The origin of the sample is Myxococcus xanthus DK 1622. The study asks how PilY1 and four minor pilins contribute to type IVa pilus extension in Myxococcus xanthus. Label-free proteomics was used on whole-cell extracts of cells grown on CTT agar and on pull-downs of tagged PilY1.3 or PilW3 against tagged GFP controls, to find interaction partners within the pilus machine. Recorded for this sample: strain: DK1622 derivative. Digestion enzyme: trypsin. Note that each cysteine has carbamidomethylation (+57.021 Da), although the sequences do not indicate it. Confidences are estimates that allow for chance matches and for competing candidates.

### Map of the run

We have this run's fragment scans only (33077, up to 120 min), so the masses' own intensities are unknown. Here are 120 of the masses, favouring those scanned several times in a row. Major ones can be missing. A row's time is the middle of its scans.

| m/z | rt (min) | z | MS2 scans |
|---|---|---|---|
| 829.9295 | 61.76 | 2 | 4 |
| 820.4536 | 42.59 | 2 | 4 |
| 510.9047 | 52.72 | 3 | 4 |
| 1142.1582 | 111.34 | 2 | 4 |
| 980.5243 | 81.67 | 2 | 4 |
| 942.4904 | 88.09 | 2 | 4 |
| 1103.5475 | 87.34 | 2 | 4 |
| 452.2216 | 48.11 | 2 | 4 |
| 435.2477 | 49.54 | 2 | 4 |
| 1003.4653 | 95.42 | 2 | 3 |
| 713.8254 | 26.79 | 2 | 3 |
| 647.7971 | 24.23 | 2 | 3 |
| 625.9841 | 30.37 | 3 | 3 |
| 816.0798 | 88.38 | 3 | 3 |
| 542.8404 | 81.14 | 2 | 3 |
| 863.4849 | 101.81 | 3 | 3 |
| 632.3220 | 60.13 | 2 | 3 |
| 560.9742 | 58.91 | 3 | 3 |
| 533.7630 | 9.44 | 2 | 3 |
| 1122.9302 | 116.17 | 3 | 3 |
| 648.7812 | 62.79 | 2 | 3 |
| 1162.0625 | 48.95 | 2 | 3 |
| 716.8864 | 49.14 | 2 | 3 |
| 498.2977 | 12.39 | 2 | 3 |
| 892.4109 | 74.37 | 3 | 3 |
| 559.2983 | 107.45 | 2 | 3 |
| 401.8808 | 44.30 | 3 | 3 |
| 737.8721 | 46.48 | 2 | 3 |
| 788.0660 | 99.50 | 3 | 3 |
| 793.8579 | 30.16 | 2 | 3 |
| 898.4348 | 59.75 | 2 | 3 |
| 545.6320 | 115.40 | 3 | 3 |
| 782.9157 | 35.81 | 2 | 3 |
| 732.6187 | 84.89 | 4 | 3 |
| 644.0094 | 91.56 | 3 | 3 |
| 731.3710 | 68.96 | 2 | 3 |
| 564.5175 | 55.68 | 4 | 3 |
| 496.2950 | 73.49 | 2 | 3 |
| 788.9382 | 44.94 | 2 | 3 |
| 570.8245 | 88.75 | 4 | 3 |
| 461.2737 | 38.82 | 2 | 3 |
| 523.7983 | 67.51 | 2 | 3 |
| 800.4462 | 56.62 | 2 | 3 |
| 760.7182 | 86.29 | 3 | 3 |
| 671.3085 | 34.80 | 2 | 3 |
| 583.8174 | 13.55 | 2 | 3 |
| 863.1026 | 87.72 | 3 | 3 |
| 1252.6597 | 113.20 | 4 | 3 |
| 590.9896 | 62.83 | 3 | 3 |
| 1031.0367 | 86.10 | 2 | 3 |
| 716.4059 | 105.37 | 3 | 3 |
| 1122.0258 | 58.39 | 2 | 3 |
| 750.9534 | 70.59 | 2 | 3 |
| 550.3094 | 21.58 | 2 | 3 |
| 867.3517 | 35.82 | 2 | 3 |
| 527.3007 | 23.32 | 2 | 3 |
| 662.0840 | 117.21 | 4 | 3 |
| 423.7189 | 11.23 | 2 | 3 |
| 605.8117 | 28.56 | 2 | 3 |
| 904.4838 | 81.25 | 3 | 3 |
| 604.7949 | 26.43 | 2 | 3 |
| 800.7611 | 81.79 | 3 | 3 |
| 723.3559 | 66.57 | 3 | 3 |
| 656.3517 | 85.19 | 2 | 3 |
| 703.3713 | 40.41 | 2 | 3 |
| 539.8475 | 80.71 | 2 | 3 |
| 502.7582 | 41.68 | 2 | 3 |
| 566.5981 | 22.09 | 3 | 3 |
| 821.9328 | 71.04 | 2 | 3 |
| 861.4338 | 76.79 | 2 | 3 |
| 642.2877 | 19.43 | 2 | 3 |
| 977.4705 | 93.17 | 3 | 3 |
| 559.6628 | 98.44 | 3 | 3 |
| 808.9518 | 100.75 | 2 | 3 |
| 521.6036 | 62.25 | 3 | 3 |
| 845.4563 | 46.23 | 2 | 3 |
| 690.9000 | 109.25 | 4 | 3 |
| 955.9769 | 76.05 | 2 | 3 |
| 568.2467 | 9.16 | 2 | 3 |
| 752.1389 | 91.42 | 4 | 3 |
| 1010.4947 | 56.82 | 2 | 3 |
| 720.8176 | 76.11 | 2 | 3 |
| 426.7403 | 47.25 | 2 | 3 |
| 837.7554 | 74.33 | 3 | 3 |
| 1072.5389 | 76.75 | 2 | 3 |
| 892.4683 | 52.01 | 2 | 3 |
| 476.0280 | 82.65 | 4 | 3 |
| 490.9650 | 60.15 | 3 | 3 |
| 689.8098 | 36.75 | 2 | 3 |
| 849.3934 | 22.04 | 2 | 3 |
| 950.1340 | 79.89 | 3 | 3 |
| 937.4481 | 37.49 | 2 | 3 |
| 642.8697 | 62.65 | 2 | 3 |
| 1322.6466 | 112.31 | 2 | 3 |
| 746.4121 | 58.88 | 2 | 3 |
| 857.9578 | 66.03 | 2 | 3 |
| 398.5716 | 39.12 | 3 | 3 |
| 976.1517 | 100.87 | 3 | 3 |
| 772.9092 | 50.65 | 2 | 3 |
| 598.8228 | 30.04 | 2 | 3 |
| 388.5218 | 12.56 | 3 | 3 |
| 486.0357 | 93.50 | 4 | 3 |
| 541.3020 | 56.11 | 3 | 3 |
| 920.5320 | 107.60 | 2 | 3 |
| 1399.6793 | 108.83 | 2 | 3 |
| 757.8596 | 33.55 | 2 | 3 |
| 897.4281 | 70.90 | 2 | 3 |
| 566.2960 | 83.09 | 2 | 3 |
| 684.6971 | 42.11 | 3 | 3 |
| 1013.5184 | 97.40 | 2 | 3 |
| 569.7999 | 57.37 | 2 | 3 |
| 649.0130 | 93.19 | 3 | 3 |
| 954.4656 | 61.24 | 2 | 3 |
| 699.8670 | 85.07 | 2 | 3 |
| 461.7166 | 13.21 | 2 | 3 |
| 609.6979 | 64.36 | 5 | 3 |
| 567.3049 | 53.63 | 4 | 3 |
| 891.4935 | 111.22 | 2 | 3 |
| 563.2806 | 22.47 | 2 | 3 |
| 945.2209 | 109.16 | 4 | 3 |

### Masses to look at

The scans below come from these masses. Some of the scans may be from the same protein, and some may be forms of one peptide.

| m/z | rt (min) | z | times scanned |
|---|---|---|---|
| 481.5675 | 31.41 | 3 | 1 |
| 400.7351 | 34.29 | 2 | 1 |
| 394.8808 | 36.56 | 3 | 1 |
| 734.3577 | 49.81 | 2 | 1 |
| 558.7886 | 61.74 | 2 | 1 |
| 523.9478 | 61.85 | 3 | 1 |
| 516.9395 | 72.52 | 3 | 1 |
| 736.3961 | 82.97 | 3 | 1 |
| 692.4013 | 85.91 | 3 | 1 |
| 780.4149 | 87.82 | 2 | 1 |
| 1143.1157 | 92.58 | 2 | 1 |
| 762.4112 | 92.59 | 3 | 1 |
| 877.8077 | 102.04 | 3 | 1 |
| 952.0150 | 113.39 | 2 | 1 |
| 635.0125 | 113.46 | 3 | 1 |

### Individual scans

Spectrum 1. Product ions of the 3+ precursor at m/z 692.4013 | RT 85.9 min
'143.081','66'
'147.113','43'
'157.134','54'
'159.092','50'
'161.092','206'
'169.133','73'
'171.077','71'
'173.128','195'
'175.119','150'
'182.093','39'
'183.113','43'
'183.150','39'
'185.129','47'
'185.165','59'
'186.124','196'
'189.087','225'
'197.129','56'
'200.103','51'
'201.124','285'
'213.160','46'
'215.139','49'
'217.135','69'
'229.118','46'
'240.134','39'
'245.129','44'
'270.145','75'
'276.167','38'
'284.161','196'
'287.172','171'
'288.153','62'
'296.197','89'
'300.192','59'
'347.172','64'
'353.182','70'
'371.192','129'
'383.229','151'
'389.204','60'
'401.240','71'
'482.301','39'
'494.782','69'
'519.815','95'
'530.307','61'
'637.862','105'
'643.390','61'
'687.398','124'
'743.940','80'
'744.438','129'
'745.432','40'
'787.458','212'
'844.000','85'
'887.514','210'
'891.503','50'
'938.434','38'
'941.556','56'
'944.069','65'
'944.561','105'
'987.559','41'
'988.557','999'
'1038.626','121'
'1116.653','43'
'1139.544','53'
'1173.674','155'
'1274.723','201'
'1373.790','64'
Peak labels:
175.119,y1 +R
530.307,y4 +QNI
643.390,y5 +I
744.438,y6 +T
891.503,y7 +F
988.557,y8 +P
494.782,y8 2+
1116.653,y9 +K
1173.674,y10 +G
1274.723,y11 +T
637.862,y11 2+
1373.790,y12 +V
687.398,y12 2+
743.940,y13 2+ +L
787.458,y14 2+ +S
844.000,y15 2+ +L
887.514,y16 2+ +S
189.087,b2 +TS
389.204,b4 +LS
171.077,b2-H2O
284.161,b3-H2O
371.192,b4-H2O
161.092,a2
173.128,internal-SL-CO
183.113,internal-SL-H2O
185.165,internal-LV-CO
186.124,internal-GK
197.129,internal-TI-H2O
201.124,internal-SL
213.160,internal-LV
215.139,internal-TI
217.135,internal-PF-CO
245.129,internal-PF
270.145,internal-SLS-H2O
287.172,internal-TGK
288.153,internal-SLS
300.192,internal-SLV
401.240,internal-SLSL
Top candidate: TSLSLSLVTGKPFTIQNIR
P(correct): 99%
Source protein: RNA 3'-terminal phosphate cyclase (rtcA, Q1D2I6)

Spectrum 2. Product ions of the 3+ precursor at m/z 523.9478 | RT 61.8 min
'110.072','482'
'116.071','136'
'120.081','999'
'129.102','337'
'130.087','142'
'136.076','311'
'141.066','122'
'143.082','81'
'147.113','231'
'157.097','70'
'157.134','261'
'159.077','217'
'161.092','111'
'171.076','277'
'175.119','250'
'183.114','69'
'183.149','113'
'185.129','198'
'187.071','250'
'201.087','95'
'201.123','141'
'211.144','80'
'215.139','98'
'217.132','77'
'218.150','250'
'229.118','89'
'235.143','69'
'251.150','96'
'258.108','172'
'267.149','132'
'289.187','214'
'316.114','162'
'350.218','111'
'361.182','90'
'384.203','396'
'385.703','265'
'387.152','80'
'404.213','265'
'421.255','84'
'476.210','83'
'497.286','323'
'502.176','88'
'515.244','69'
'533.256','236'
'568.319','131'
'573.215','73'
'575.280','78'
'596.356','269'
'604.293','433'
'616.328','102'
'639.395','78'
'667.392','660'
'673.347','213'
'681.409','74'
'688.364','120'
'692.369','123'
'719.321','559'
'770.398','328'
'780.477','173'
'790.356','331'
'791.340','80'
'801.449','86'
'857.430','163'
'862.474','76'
Peak labels:
147.113,y1 +K
218.150,y2 +A
289.187,y3 +A
404.213,y4 +D
533.256,y5 +E
604.293,y6 +A
719.321,y7 +D
790.356,y8 +A
384.203,b3 +FVH
497.286,b4 +L
596.356,b5 +V
667.392,b6 +A
780.477,b7 +L
129.102,y1-H2O
130.087,y1-NH3
201.123,y2-NH3
515.244,y5-H2O
639.395,a6
143.082,internal-AA
157.134,internal-AL-CO
159.077,internal-AD-CO
185.129,internal-AL
187.071,internal-AD
201.087,internal-AE
251.150,internal-HL
258.108,internal-ADA
316.114,internal-DAE
350.218,internal-VHL
387.152,internal-ADAE
421.255,internal-HLVA
110.072,imm(H)
120.081,imm(F)
Top candidate: FVHLVALADAEDAAK
P(correct): 99%
Source protein: Lipoprotein (MXAN_5700, Q1D0I5)

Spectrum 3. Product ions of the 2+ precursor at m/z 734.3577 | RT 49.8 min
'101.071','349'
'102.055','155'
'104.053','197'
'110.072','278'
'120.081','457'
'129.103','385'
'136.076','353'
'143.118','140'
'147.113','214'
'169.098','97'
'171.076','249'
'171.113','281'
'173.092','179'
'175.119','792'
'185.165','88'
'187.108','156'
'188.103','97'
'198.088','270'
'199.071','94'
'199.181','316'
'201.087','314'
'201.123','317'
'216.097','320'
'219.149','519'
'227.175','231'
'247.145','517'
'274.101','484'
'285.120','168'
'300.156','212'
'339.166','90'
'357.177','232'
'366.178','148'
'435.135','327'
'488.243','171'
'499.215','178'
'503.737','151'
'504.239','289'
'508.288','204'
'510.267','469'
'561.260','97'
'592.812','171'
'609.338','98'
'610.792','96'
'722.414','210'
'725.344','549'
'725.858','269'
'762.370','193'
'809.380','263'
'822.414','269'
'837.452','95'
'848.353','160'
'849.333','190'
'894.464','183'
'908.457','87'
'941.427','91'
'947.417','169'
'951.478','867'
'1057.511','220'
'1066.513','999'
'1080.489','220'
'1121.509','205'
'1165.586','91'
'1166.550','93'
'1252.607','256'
Peak labels:
175.119,y1 +R
510.267,y4 +TFS
609.338,y5 +V
722.414,y6 +L
837.452,y7 +D
894.464,y8 +G
951.478,y9 +G
1066.513,y10 +D
1165.586,y11 +V
1252.607,y12 +S
216.097,b2 +QS
198.088,b2-H2O
199.071,b2-NH3
285.120,b3-H2O
499.215,b5-H2O
941.427,b10-NH3
101.071,a1
188.103,a2
725.344,precursor-H2O 2+
169.098,internal-SV-H2O
187.108,internal-SV
201.123,internal-VT
120.081,imm(F)
Top candidate: QSSVDGGDLVTFSR
P(correct): 99%
Source protein: Lipoprotein (MXAN_5700, Q1D0I5)

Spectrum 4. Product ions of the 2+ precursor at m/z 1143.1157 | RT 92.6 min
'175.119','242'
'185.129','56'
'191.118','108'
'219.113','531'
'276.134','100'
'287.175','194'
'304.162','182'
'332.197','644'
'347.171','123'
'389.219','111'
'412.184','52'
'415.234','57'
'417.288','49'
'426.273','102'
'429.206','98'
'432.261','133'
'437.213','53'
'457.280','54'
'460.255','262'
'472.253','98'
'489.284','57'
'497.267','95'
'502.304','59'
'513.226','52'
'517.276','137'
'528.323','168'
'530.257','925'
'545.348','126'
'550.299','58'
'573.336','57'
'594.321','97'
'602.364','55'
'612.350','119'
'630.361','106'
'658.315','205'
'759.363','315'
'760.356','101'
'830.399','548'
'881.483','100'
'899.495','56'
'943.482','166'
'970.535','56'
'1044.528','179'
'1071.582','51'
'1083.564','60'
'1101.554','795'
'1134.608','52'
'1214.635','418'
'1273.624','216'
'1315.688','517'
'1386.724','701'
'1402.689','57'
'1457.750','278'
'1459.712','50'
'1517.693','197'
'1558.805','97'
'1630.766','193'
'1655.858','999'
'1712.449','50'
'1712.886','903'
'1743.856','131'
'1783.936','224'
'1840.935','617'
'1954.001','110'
Peak labels:
175.119,y1 +R
304.162,y2 +E
530.257,y4 +PE
658.315,y5 +Q
759.363,y6 +T
830.399,y7 +A
943.482,y8 +L
1044.528,y9 +T
1101.554,y10 +G
1214.635,y11 +L
1315.688,y12 +T
1386.724,y13 +A
1457.750,y14 +A
1558.805,y15 +T
1655.858,y16 +P
1712.886,y17 +G
1840.935,y19 +GA
219.113,b2 +FA
332.197,b3 +L
502.304,b5 +LG
573.336,b6 +A
630.361,b7 +G
899.495,b10 +PTA
970.535,b11 +A
1071.582,b12 +T
513.226,y4-NH3
612.350,b7-H2O
881.483,b10-H2O
191.118,a2
545.348,a6
602.364,a7
1134.608,precursor-NH3 2+
185.129,internal-AL
Top candidate: FALLGAGPTAATLGTLATQPEER
P(correct): 99%
Source protein: Lipoprotein (MXAN_5700, Q1D0I5)

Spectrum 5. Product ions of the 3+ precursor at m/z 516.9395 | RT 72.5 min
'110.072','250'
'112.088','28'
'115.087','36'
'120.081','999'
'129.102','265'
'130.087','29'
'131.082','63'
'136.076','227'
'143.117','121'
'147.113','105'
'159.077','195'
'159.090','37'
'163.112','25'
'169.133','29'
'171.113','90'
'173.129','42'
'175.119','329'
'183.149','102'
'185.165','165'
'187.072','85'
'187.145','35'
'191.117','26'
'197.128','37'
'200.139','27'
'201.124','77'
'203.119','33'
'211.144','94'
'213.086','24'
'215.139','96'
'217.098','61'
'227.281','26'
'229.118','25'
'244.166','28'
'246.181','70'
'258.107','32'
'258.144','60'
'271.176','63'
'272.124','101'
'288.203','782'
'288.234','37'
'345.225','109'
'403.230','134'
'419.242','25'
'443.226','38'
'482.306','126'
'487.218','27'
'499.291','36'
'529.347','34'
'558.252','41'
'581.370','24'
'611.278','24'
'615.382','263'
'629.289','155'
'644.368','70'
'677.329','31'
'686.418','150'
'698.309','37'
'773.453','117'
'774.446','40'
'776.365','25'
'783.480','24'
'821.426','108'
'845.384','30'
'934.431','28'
Peak labels:
175.119,y1 +R
288.203,y2 +L
403.230,y3 +D
615.382,y5 +VL
686.418,y6 +A
773.453,y7 +S
187.072,b2 +DA
487.218,b5 +GKD
558.252,b6 +A
629.289,b7 +A
776.365,b8 +F
934.431,b10 +SA
271.176,y2-NH3
499.291,y4-NH3
611.278,b7-H2O
845.384,b9-H2O
159.077,a2
143.117,internal-AV-CO
171.113,internal-AV
201.124,internal-LD-CO
229.118,internal-LD
258.107,internal-DAA
258.144,internal-SAV
112.088,imm(R-NH3)
120.081,imm(F)
Top candidate: DAGKDAAFSAVLDLR
P(correct): 99%
Source protein: Lipoprotein (MXAN_5700, Q1D0I5)

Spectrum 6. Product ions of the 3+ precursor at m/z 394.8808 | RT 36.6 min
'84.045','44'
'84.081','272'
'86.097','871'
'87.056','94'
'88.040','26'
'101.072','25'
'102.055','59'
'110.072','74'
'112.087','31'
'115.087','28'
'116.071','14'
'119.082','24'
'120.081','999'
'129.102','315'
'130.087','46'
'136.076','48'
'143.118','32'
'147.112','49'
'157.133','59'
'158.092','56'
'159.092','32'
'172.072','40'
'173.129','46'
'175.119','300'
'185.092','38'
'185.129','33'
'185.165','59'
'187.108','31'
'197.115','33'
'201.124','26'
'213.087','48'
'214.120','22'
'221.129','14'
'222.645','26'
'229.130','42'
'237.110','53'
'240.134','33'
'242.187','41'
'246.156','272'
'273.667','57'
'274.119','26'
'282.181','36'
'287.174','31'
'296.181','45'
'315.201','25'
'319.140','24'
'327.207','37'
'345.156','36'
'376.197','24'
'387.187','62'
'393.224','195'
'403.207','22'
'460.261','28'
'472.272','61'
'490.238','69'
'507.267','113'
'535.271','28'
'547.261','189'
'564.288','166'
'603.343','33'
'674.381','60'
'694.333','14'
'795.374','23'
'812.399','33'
Peak labels:
175.119,y1 +R
246.156,y2 +A
393.224,y3 +F
197.115,y3 2+
507.267,y4 +N
564.288,y5 +G
812.399,y7 +TF
535.271,y9 2+ +KE
242.187,b2 +LK
472.272,b4 +ET
158.092,y1-NH3
229.130,y2-NH3
376.197,y3-NH3
490.238,y4-NH3
547.261,y5-NH3
694.333,y6-NH3
795.374,y7-NH3
172.072,internal-GN
319.140,internal-FGN
84.045,imm(E-H2O)
84.081,imm(K-NH3)
86.097,imm(L/I)
87.056,imm(N)
102.055,imm(E)
112.087,imm(R-NH3)
120.081,imm(F)
Top candidate: LKETFGNFAR
P(correct): 99%
Source protein: Lipoprotein (MXAN_5700, Q1D0I5)

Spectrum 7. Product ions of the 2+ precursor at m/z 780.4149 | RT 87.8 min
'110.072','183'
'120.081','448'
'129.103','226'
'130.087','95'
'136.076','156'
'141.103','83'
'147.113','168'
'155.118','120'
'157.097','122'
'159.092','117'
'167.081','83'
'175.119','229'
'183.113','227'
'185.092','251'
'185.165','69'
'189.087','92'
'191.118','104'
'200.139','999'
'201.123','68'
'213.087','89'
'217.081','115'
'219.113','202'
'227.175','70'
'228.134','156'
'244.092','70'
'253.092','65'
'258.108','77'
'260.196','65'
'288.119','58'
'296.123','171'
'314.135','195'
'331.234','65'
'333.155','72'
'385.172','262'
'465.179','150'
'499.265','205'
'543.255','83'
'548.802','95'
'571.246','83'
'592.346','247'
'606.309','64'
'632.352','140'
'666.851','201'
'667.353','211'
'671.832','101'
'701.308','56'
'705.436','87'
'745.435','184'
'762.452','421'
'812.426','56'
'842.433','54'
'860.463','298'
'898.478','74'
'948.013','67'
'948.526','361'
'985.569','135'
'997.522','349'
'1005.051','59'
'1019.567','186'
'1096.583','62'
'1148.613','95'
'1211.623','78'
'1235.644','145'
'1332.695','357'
Peak labels:
147.113,y1 +K
260.196,y2 +I
331.234,y3 +A
592.346,y6 +GGF
705.436,y7 +I
762.452,y8 +G
948.526,y9 +W
1019.567,y10 +A
1148.613,y11 +E
1235.644,y12 +S
1332.695,y13 +P
666.851,y13 2+
228.134,b2 +NL
129.103,y1-H2O
130.087,y1-NH3
200.139,a2
157.097,internal-PS-CO
167.081,internal-PS-H2O
185.092,internal-PS
189.087,internal-SE-CO
191.118,internal-FA-CO
217.081,internal-SE
219.113,internal-FA
288.119,internal-SEA
296.123,internal-PSE-H2O
314.135,internal-PSE
333.155,internal-GGFA
385.172,internal-PSEA
120.081,imm(F)
159.092,imm(W)
667.353,y13 2+ 13C
Top candidate: NLPSEAWGIGGFAIK
P(correct): 99%
Source protein: Lipoprotein (MXAN_5700, Q1D0I5)

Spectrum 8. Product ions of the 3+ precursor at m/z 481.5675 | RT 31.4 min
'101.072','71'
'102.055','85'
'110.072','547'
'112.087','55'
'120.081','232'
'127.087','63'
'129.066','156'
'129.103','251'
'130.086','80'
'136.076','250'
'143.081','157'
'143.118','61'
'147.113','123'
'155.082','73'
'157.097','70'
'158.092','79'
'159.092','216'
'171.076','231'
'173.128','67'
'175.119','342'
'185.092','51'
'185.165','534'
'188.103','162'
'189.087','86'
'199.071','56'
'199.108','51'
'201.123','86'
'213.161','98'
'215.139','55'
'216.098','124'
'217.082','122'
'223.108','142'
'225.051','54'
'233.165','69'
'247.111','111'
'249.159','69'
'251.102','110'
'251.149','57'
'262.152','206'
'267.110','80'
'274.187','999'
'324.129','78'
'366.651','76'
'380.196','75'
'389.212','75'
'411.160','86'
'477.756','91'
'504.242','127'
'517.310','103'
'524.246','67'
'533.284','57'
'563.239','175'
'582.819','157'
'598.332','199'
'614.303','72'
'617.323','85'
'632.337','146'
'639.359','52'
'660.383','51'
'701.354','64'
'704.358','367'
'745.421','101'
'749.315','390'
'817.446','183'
Peak labels:
175.119,y1 +R
274.187,y2 +V
389.212,y3 +D
504.242,y4 +D
617.323,y5 +I
704.358,y6 +S
817.446,y7 +L
477.756,y8 2+ +H
614.303,y11 2+ +SGE
216.098,b2 +NT
158.092,y1-NH3
199.071,b2-NH3
188.103,a2
324.129,internal-GEH
380.196,internal-EHL
411.160,internal-SGEH
102.055,imm(E)
110.072,imm(H)
112.087,imm(R-NH3)
Top candidate: NTSGEHLSIDDVR
P(correct): 99%
Source protein: Invertase recombinase-like protein (MXAN_6270, Q1CYX4)

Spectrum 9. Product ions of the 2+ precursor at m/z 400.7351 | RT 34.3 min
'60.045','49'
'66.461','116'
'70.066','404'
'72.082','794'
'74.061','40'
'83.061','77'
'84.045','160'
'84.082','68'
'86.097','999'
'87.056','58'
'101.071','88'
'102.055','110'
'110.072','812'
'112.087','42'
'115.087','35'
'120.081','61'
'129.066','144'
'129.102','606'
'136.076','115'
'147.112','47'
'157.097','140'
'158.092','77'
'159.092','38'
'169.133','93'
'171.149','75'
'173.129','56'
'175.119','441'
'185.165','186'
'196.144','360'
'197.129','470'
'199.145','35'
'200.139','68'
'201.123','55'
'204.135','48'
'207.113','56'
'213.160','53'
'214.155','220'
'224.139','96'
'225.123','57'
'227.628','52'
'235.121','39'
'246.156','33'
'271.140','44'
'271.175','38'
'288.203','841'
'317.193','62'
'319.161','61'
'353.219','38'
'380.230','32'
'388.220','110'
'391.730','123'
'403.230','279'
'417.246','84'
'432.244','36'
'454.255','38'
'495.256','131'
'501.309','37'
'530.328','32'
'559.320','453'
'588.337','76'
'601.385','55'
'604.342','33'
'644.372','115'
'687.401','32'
Peak labels:
175.119,y1 +R
288.203,y2 +L
403.230,y3 +D
559.320,y5 +GV
158.092,y1-NH3
224.139,b2-H2O
225.123,b2-NH3
380.230,b4-H2O
495.256,b5-H2O
101.071,a1
214.155,a2
271.175,a3
391.730,precursor-H2O 2+
129.102,internal-GV-CO
157.097,internal-GV
72.082,imm(V)
84.045,imm(Q-NH3)
86.097,imm(L/I)
112.087,imm(R-NH3)
Top candidate: QIGVDLR
P(correct): 70%
Source protein: Lipoprotein (MXAN_5700, Q1D0I5), if the peptide is right

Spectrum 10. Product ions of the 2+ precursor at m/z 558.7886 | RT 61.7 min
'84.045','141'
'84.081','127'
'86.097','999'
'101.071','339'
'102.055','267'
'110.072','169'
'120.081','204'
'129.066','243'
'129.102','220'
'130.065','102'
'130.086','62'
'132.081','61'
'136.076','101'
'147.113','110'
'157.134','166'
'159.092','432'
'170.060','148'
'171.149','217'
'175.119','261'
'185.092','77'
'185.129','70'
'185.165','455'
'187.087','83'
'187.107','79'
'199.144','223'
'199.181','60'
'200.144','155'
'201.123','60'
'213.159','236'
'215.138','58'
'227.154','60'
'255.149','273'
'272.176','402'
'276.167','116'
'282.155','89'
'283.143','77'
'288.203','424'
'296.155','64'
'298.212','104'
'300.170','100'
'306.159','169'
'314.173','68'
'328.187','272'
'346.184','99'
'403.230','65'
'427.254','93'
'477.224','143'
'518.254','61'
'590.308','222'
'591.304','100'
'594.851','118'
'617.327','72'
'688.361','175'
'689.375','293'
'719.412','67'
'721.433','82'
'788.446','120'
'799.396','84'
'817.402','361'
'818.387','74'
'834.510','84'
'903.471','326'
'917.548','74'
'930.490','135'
Peak labels:
175.119,y1 +R
288.203,y2 +L
403.230,y3 +D
518.254,y4 +D
617.327,y5 +V
688.361,y6 +A
817.402,y7 +E
930.490,y8 +L
300.170,b2 +WL
799.396,y7-H2O
272.176,a2
314.173,internal-LEA
84.045,imm(E-H2O)
86.097,imm(L/I)
102.055,imm(E)
159.092,imm(W)
Top candidate: WLEAVDDLR
P(correct): 99%
Source protein: Lipoprotein (MXAN_5700, Q1D0I5)
Looks chimeric with: VLDVVLMGNR [z=2] - b2 213.159, b3 328.187, y3 346.184, b4 427.254, y4 477.224, y5 590.308, y6 689.375, y7 788.446, y8 903.471

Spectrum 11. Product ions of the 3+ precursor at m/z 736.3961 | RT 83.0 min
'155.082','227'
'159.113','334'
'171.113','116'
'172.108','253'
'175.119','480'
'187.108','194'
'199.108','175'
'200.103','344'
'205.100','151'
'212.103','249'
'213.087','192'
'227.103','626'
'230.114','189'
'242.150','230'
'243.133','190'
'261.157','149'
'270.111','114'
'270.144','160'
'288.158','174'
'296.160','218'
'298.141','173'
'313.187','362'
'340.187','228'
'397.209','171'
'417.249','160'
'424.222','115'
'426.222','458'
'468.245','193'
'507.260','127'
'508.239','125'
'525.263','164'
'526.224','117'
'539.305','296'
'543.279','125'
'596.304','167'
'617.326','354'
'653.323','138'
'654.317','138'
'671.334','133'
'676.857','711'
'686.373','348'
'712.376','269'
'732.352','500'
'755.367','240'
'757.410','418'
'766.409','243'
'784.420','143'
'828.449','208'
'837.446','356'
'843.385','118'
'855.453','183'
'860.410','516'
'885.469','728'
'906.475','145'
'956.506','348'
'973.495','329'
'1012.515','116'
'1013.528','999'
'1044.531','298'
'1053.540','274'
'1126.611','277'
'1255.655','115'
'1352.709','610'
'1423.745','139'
Peak labels:
175.119,y1 +R
426.222,y4 +GGH
539.305,y5 +L
686.373,y6 +F
757.410,y7 +A
828.449,y8 +A
885.469,y9 +G
956.506,y10 +A
1013.528,y11 +G
1126.611,y12 +L
1255.655,y13 +E
1352.709,y14 +P
676.857,y14 2+
1423.745,y15 +A
712.376,y15 2+
200.103,b2 +QA
313.187,b3 +L
543.279,b5 +ET
671.334,b7 +AG
784.420,b8 +I
855.453,b9 +A
205.100,y4-NH3 2+
296.160,b3-NH3
424.222,b4-H2O
525.263,b5-H2O
596.304,b6-H2O
653.323,b7-H2O
766.409,b8-H2O
837.446,b9-H2O
172.108,a2
171.113,internal-GI
199.108,internal-PE-CO
212.103,internal-TAG-H2O
227.103,internal-PE
230.114,internal-TAG
242.150,internal-AGI
243.133,internal-LE
298.141,internal-APE
340.187,internal-PEL
397.209,internal-PELG
468.245,internal-PELGA
Top candidate: QALETAGIAPELGAGAAFLGGHR
P(correct): 90%
Source protein: Lipoprotein (MXAN_5700, Q1D0I5)

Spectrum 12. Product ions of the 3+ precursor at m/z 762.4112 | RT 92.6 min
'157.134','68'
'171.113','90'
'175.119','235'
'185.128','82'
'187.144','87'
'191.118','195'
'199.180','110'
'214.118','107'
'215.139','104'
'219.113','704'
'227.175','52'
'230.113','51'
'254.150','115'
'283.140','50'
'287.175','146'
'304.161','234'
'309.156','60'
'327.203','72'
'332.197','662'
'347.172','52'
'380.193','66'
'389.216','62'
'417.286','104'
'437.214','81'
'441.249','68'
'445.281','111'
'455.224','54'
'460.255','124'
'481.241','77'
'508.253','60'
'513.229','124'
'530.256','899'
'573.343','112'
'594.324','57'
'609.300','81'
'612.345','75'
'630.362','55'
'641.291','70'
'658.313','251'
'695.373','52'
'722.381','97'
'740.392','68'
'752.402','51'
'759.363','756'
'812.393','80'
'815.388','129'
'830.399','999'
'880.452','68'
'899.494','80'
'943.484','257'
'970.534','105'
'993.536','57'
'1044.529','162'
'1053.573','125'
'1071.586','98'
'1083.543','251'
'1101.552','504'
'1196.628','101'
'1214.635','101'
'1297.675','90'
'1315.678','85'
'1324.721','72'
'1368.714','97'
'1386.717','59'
The same neutral mass as scan 4, in a different charge state and at about the same time. The peaks in common include that scan's y6, y7, y8, y9, y10, y11, y12 and y13.
Peak labels:
175.119,y1 +R
304.161,y2 +E
530.256,y4 +PE
658.313,y5 +Q
759.363,y6 +T
830.399,y7 +A
943.484,y8 +L
1044.529,y9 +T
1101.552,y10 +G
1214.635,y11 +L
1315.678,y12 +T
1386.717,y13 +A
219.113,b2 +FA
332.197,b3 +L
445.281,b4 +L
573.343,b6 +GA
630.362,b7 +G
899.494,b10 +PTA
970.534,b11 +A
1071.586,b12 +T
513.229,y4-NH3
641.291,y5-NH3
812.393,y7-H2O
1083.543,y10-H2O
1196.628,y11-H2O
1297.675,y12-H2O
1368.714,y13-H2O
612.345,b7-H2O
1053.573,b12-H2O
1324.721,b15-H2O
191.118,a2
417.286,a4
157.134,internal-AL-CO
171.113,internal-LG
185.128,internal-AL
187.144,internal-TL-CO
199.180,internal-LL-CO
215.139,internal-TL
227.175,internal-LL
230.113,internal-TQ
283.140,internal-GAGP
Top candidate: FALLGAGPTAATLGTLATQPEER
P(correct): 99%
Source protein: Lipoprotein (MXAN_5700, Q1D0I5)

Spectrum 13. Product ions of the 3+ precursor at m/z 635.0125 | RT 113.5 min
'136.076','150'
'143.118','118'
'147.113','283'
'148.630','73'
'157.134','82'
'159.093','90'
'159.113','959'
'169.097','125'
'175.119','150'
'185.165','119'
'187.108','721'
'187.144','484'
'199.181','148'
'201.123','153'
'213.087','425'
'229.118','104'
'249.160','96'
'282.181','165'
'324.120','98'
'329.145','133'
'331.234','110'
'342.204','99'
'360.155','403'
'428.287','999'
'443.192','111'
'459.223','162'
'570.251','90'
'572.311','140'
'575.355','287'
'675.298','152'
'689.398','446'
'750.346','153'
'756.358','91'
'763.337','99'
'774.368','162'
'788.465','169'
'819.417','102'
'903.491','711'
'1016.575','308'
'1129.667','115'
Peak labels:
147.113,y1 +K
331.234,y3 +AL
428.287,y4 +P
575.355,y5 +F
689.398,y6 +N
788.465,y7 +V
903.491,y8 +D
1016.575,y9 +I
1129.667,y10 +L
187.108,b2 +SV
675.298,b6
774.368,b7 +V
169.097,b2-H2O
756.358,b7-H2O
159.113,a2
201.123,internal-VE-CO
213.087,internal-PD
229.118,internal-VE
282.181,internal-PAL
329.145,internal-DVN
342.204,internal-LID
360.155,internal-PDF
459.223,internal-PDFV
572.311,internal-PDFVL
Top candidate: SVEPDFVLIDVNFPALK
P(correct): 99%
Source protein: Response regulator (MXAN_0732, Q1DEC5)

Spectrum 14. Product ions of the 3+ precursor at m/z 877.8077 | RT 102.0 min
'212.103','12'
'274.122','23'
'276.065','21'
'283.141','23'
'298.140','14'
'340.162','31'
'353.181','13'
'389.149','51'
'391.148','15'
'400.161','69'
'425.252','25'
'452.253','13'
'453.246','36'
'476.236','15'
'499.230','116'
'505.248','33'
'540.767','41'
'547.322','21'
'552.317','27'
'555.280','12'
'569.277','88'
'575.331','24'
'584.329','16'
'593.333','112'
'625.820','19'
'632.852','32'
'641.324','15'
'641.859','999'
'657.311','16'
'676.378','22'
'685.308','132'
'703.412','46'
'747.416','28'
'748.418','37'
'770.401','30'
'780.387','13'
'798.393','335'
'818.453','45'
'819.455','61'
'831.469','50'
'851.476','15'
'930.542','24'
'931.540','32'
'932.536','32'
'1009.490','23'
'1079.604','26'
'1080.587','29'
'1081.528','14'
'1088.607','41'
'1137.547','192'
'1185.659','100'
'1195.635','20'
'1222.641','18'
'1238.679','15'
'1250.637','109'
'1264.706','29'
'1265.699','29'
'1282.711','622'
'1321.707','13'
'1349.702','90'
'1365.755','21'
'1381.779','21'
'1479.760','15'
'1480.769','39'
Peak labels:
547.322,y5
703.412,y7 +GV
831.469,y8 +Q
930.542,y9 +V
1088.607,y11 +GT
1185.659,y12 +P
593.333,y12 2+
1282.711,y13 +P
641.859,y13 2+
1381.779,y14 +V
400.161,b3 +DFH
499.230,b4 +V
685.308,b5 +W
798.393,b6 +L
1009.490,b9 +PGG
505.248,b9 2+
540.767,b10 2+ +A
1137.547,b11 +G
569.277,b11 2+
1250.637,b12 +L
625.820,b12 2+
1349.702,b13 +V
584.329,y12-H2O 2+
1264.706,y13-H2O
632.852,y13-H2O 2+
780.387,b6-H2O
657.311,a5
770.401,a6
1222.641,a12
1321.707,a13
212.103,internal-PGG
283.141,internal-PGGA
340.162,internal-PGGAG
353.181,internal-PPGT
452.253,internal-PPGTV
453.246,internal-PGGAGL
1265.699,y13-H2O 13C
Top candidate: DFHVWLPGGAGLVPPGTVQGVTLTGR
P(correct): 99%
Source protein: Lipoprotein (MXAN_5700, Q1D0I5)

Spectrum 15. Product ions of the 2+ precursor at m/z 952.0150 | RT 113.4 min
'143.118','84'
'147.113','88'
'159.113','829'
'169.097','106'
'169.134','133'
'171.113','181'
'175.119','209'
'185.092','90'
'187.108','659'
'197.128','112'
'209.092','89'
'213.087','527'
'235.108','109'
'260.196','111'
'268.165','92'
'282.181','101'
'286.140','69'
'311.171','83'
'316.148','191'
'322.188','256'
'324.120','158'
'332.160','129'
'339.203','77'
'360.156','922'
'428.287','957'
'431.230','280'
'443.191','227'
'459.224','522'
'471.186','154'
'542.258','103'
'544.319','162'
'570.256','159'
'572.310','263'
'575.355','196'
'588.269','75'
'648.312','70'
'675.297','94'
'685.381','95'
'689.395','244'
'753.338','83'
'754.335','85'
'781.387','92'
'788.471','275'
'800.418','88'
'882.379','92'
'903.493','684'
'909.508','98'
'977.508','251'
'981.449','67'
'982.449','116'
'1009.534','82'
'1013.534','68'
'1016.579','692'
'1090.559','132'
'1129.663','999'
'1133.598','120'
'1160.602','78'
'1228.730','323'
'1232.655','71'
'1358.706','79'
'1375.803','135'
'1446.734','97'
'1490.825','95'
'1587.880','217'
Same neutral mass as scan 13, in a different charge state and at about the same time. Shared peaks include that scan's y1, y4, y5, y6, y7, y8, y9 and y10.
Peak labels:
147.113,y1 +K
260.196,y2 +L
428.287,y4 +PA
575.355,y5 +F
689.395,y6 +N
788.471,y7 +V
903.493,y8 +D
1016.579,y9 +I
1129.663,y10 +L
1228.730,y11 +V
1375.803,y12 +F
1490.825,y13 +D
1587.880,y14 +P
187.108,b2 +SV
316.148,b3 +E
675.297,b6 +PDF
169.097,b2-H2O
159.113,a2
185.092,internal-PD-CO
213.087,internal-PD
282.181,internal-PAL
360.156,internal-PDF
459.224,internal-PDFV
572.310,internal-PDFVL
Top candidate: SVEPDFVLIDVNFPALK
P(correct): 99%
Source protein: Response regulator (MXAN_0732, Q1DEC5)

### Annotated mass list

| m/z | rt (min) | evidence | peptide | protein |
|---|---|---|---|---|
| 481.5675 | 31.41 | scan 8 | NTSGEHLSIDDVR | Invertase recombinase-like protein (Q1CYX4) |
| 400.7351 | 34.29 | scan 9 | QIGVDLR (uncertain) | Lipoprotein (Q1D0I5), if the peptide is right |
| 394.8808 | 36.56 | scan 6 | LKETFGNFAR | Lipoprotein (Q1D0I5) |
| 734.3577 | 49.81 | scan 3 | QSSVDGGDLVTFSR | Lipoprotein (Q1D0I5) |
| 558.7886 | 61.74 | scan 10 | WLEAVDDLR | Lipoprotein (Q1D0I5) |
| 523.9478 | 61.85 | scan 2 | FVHLVALADAEDAAK | Lipoprotein (Q1D0I5) |
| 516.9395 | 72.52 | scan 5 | DAGKDAAFSAVLDLR | Lipoprotein (Q1D0I5) |
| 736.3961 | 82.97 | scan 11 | QALETAGIAPELGAGAAFLGGHR | Lipoprotein (Q1D0I5) |
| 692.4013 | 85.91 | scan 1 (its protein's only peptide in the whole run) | TSLSLSLVTGKPFTIQNIR | rtcA (rests on one peptide) |
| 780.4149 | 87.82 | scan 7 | NLPSEAWGIGGFAIK | Lipoprotein (Q1D0I5) |
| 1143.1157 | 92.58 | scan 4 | FALLGAGPTAATLGTLATQPEER | Lipoprotein (Q1D0I5) |
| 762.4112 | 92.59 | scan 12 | FALLGAGPTAATLGTLATQPEER | Lipoprotein (Q1D0I5) |
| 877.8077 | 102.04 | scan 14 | DFHVWLPGGAGLVPPGTVQGVTLTGR | Lipoprotein (Q1D0I5) |
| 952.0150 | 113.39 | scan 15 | SVEPDFVLIDVNFPALK | Response regulator (Q1DEC5) |
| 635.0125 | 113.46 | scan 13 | SVEPDFVLIDVNFPALK | Response regulator (Q1DEC5) |

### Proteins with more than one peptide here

- Scans 2, 3, 4, 5, 6, 7, 10, 11, 12 and 14: 9 peptides of Lipoprotein (MXAN_5700, Q1D0I5). These scans cover residues 101-123, 136-145, 155-168, 186-208, 228-253, 372-386, 467-481, 489-503 and 509-517 of its 551 residues. Scan 9 may belong here too.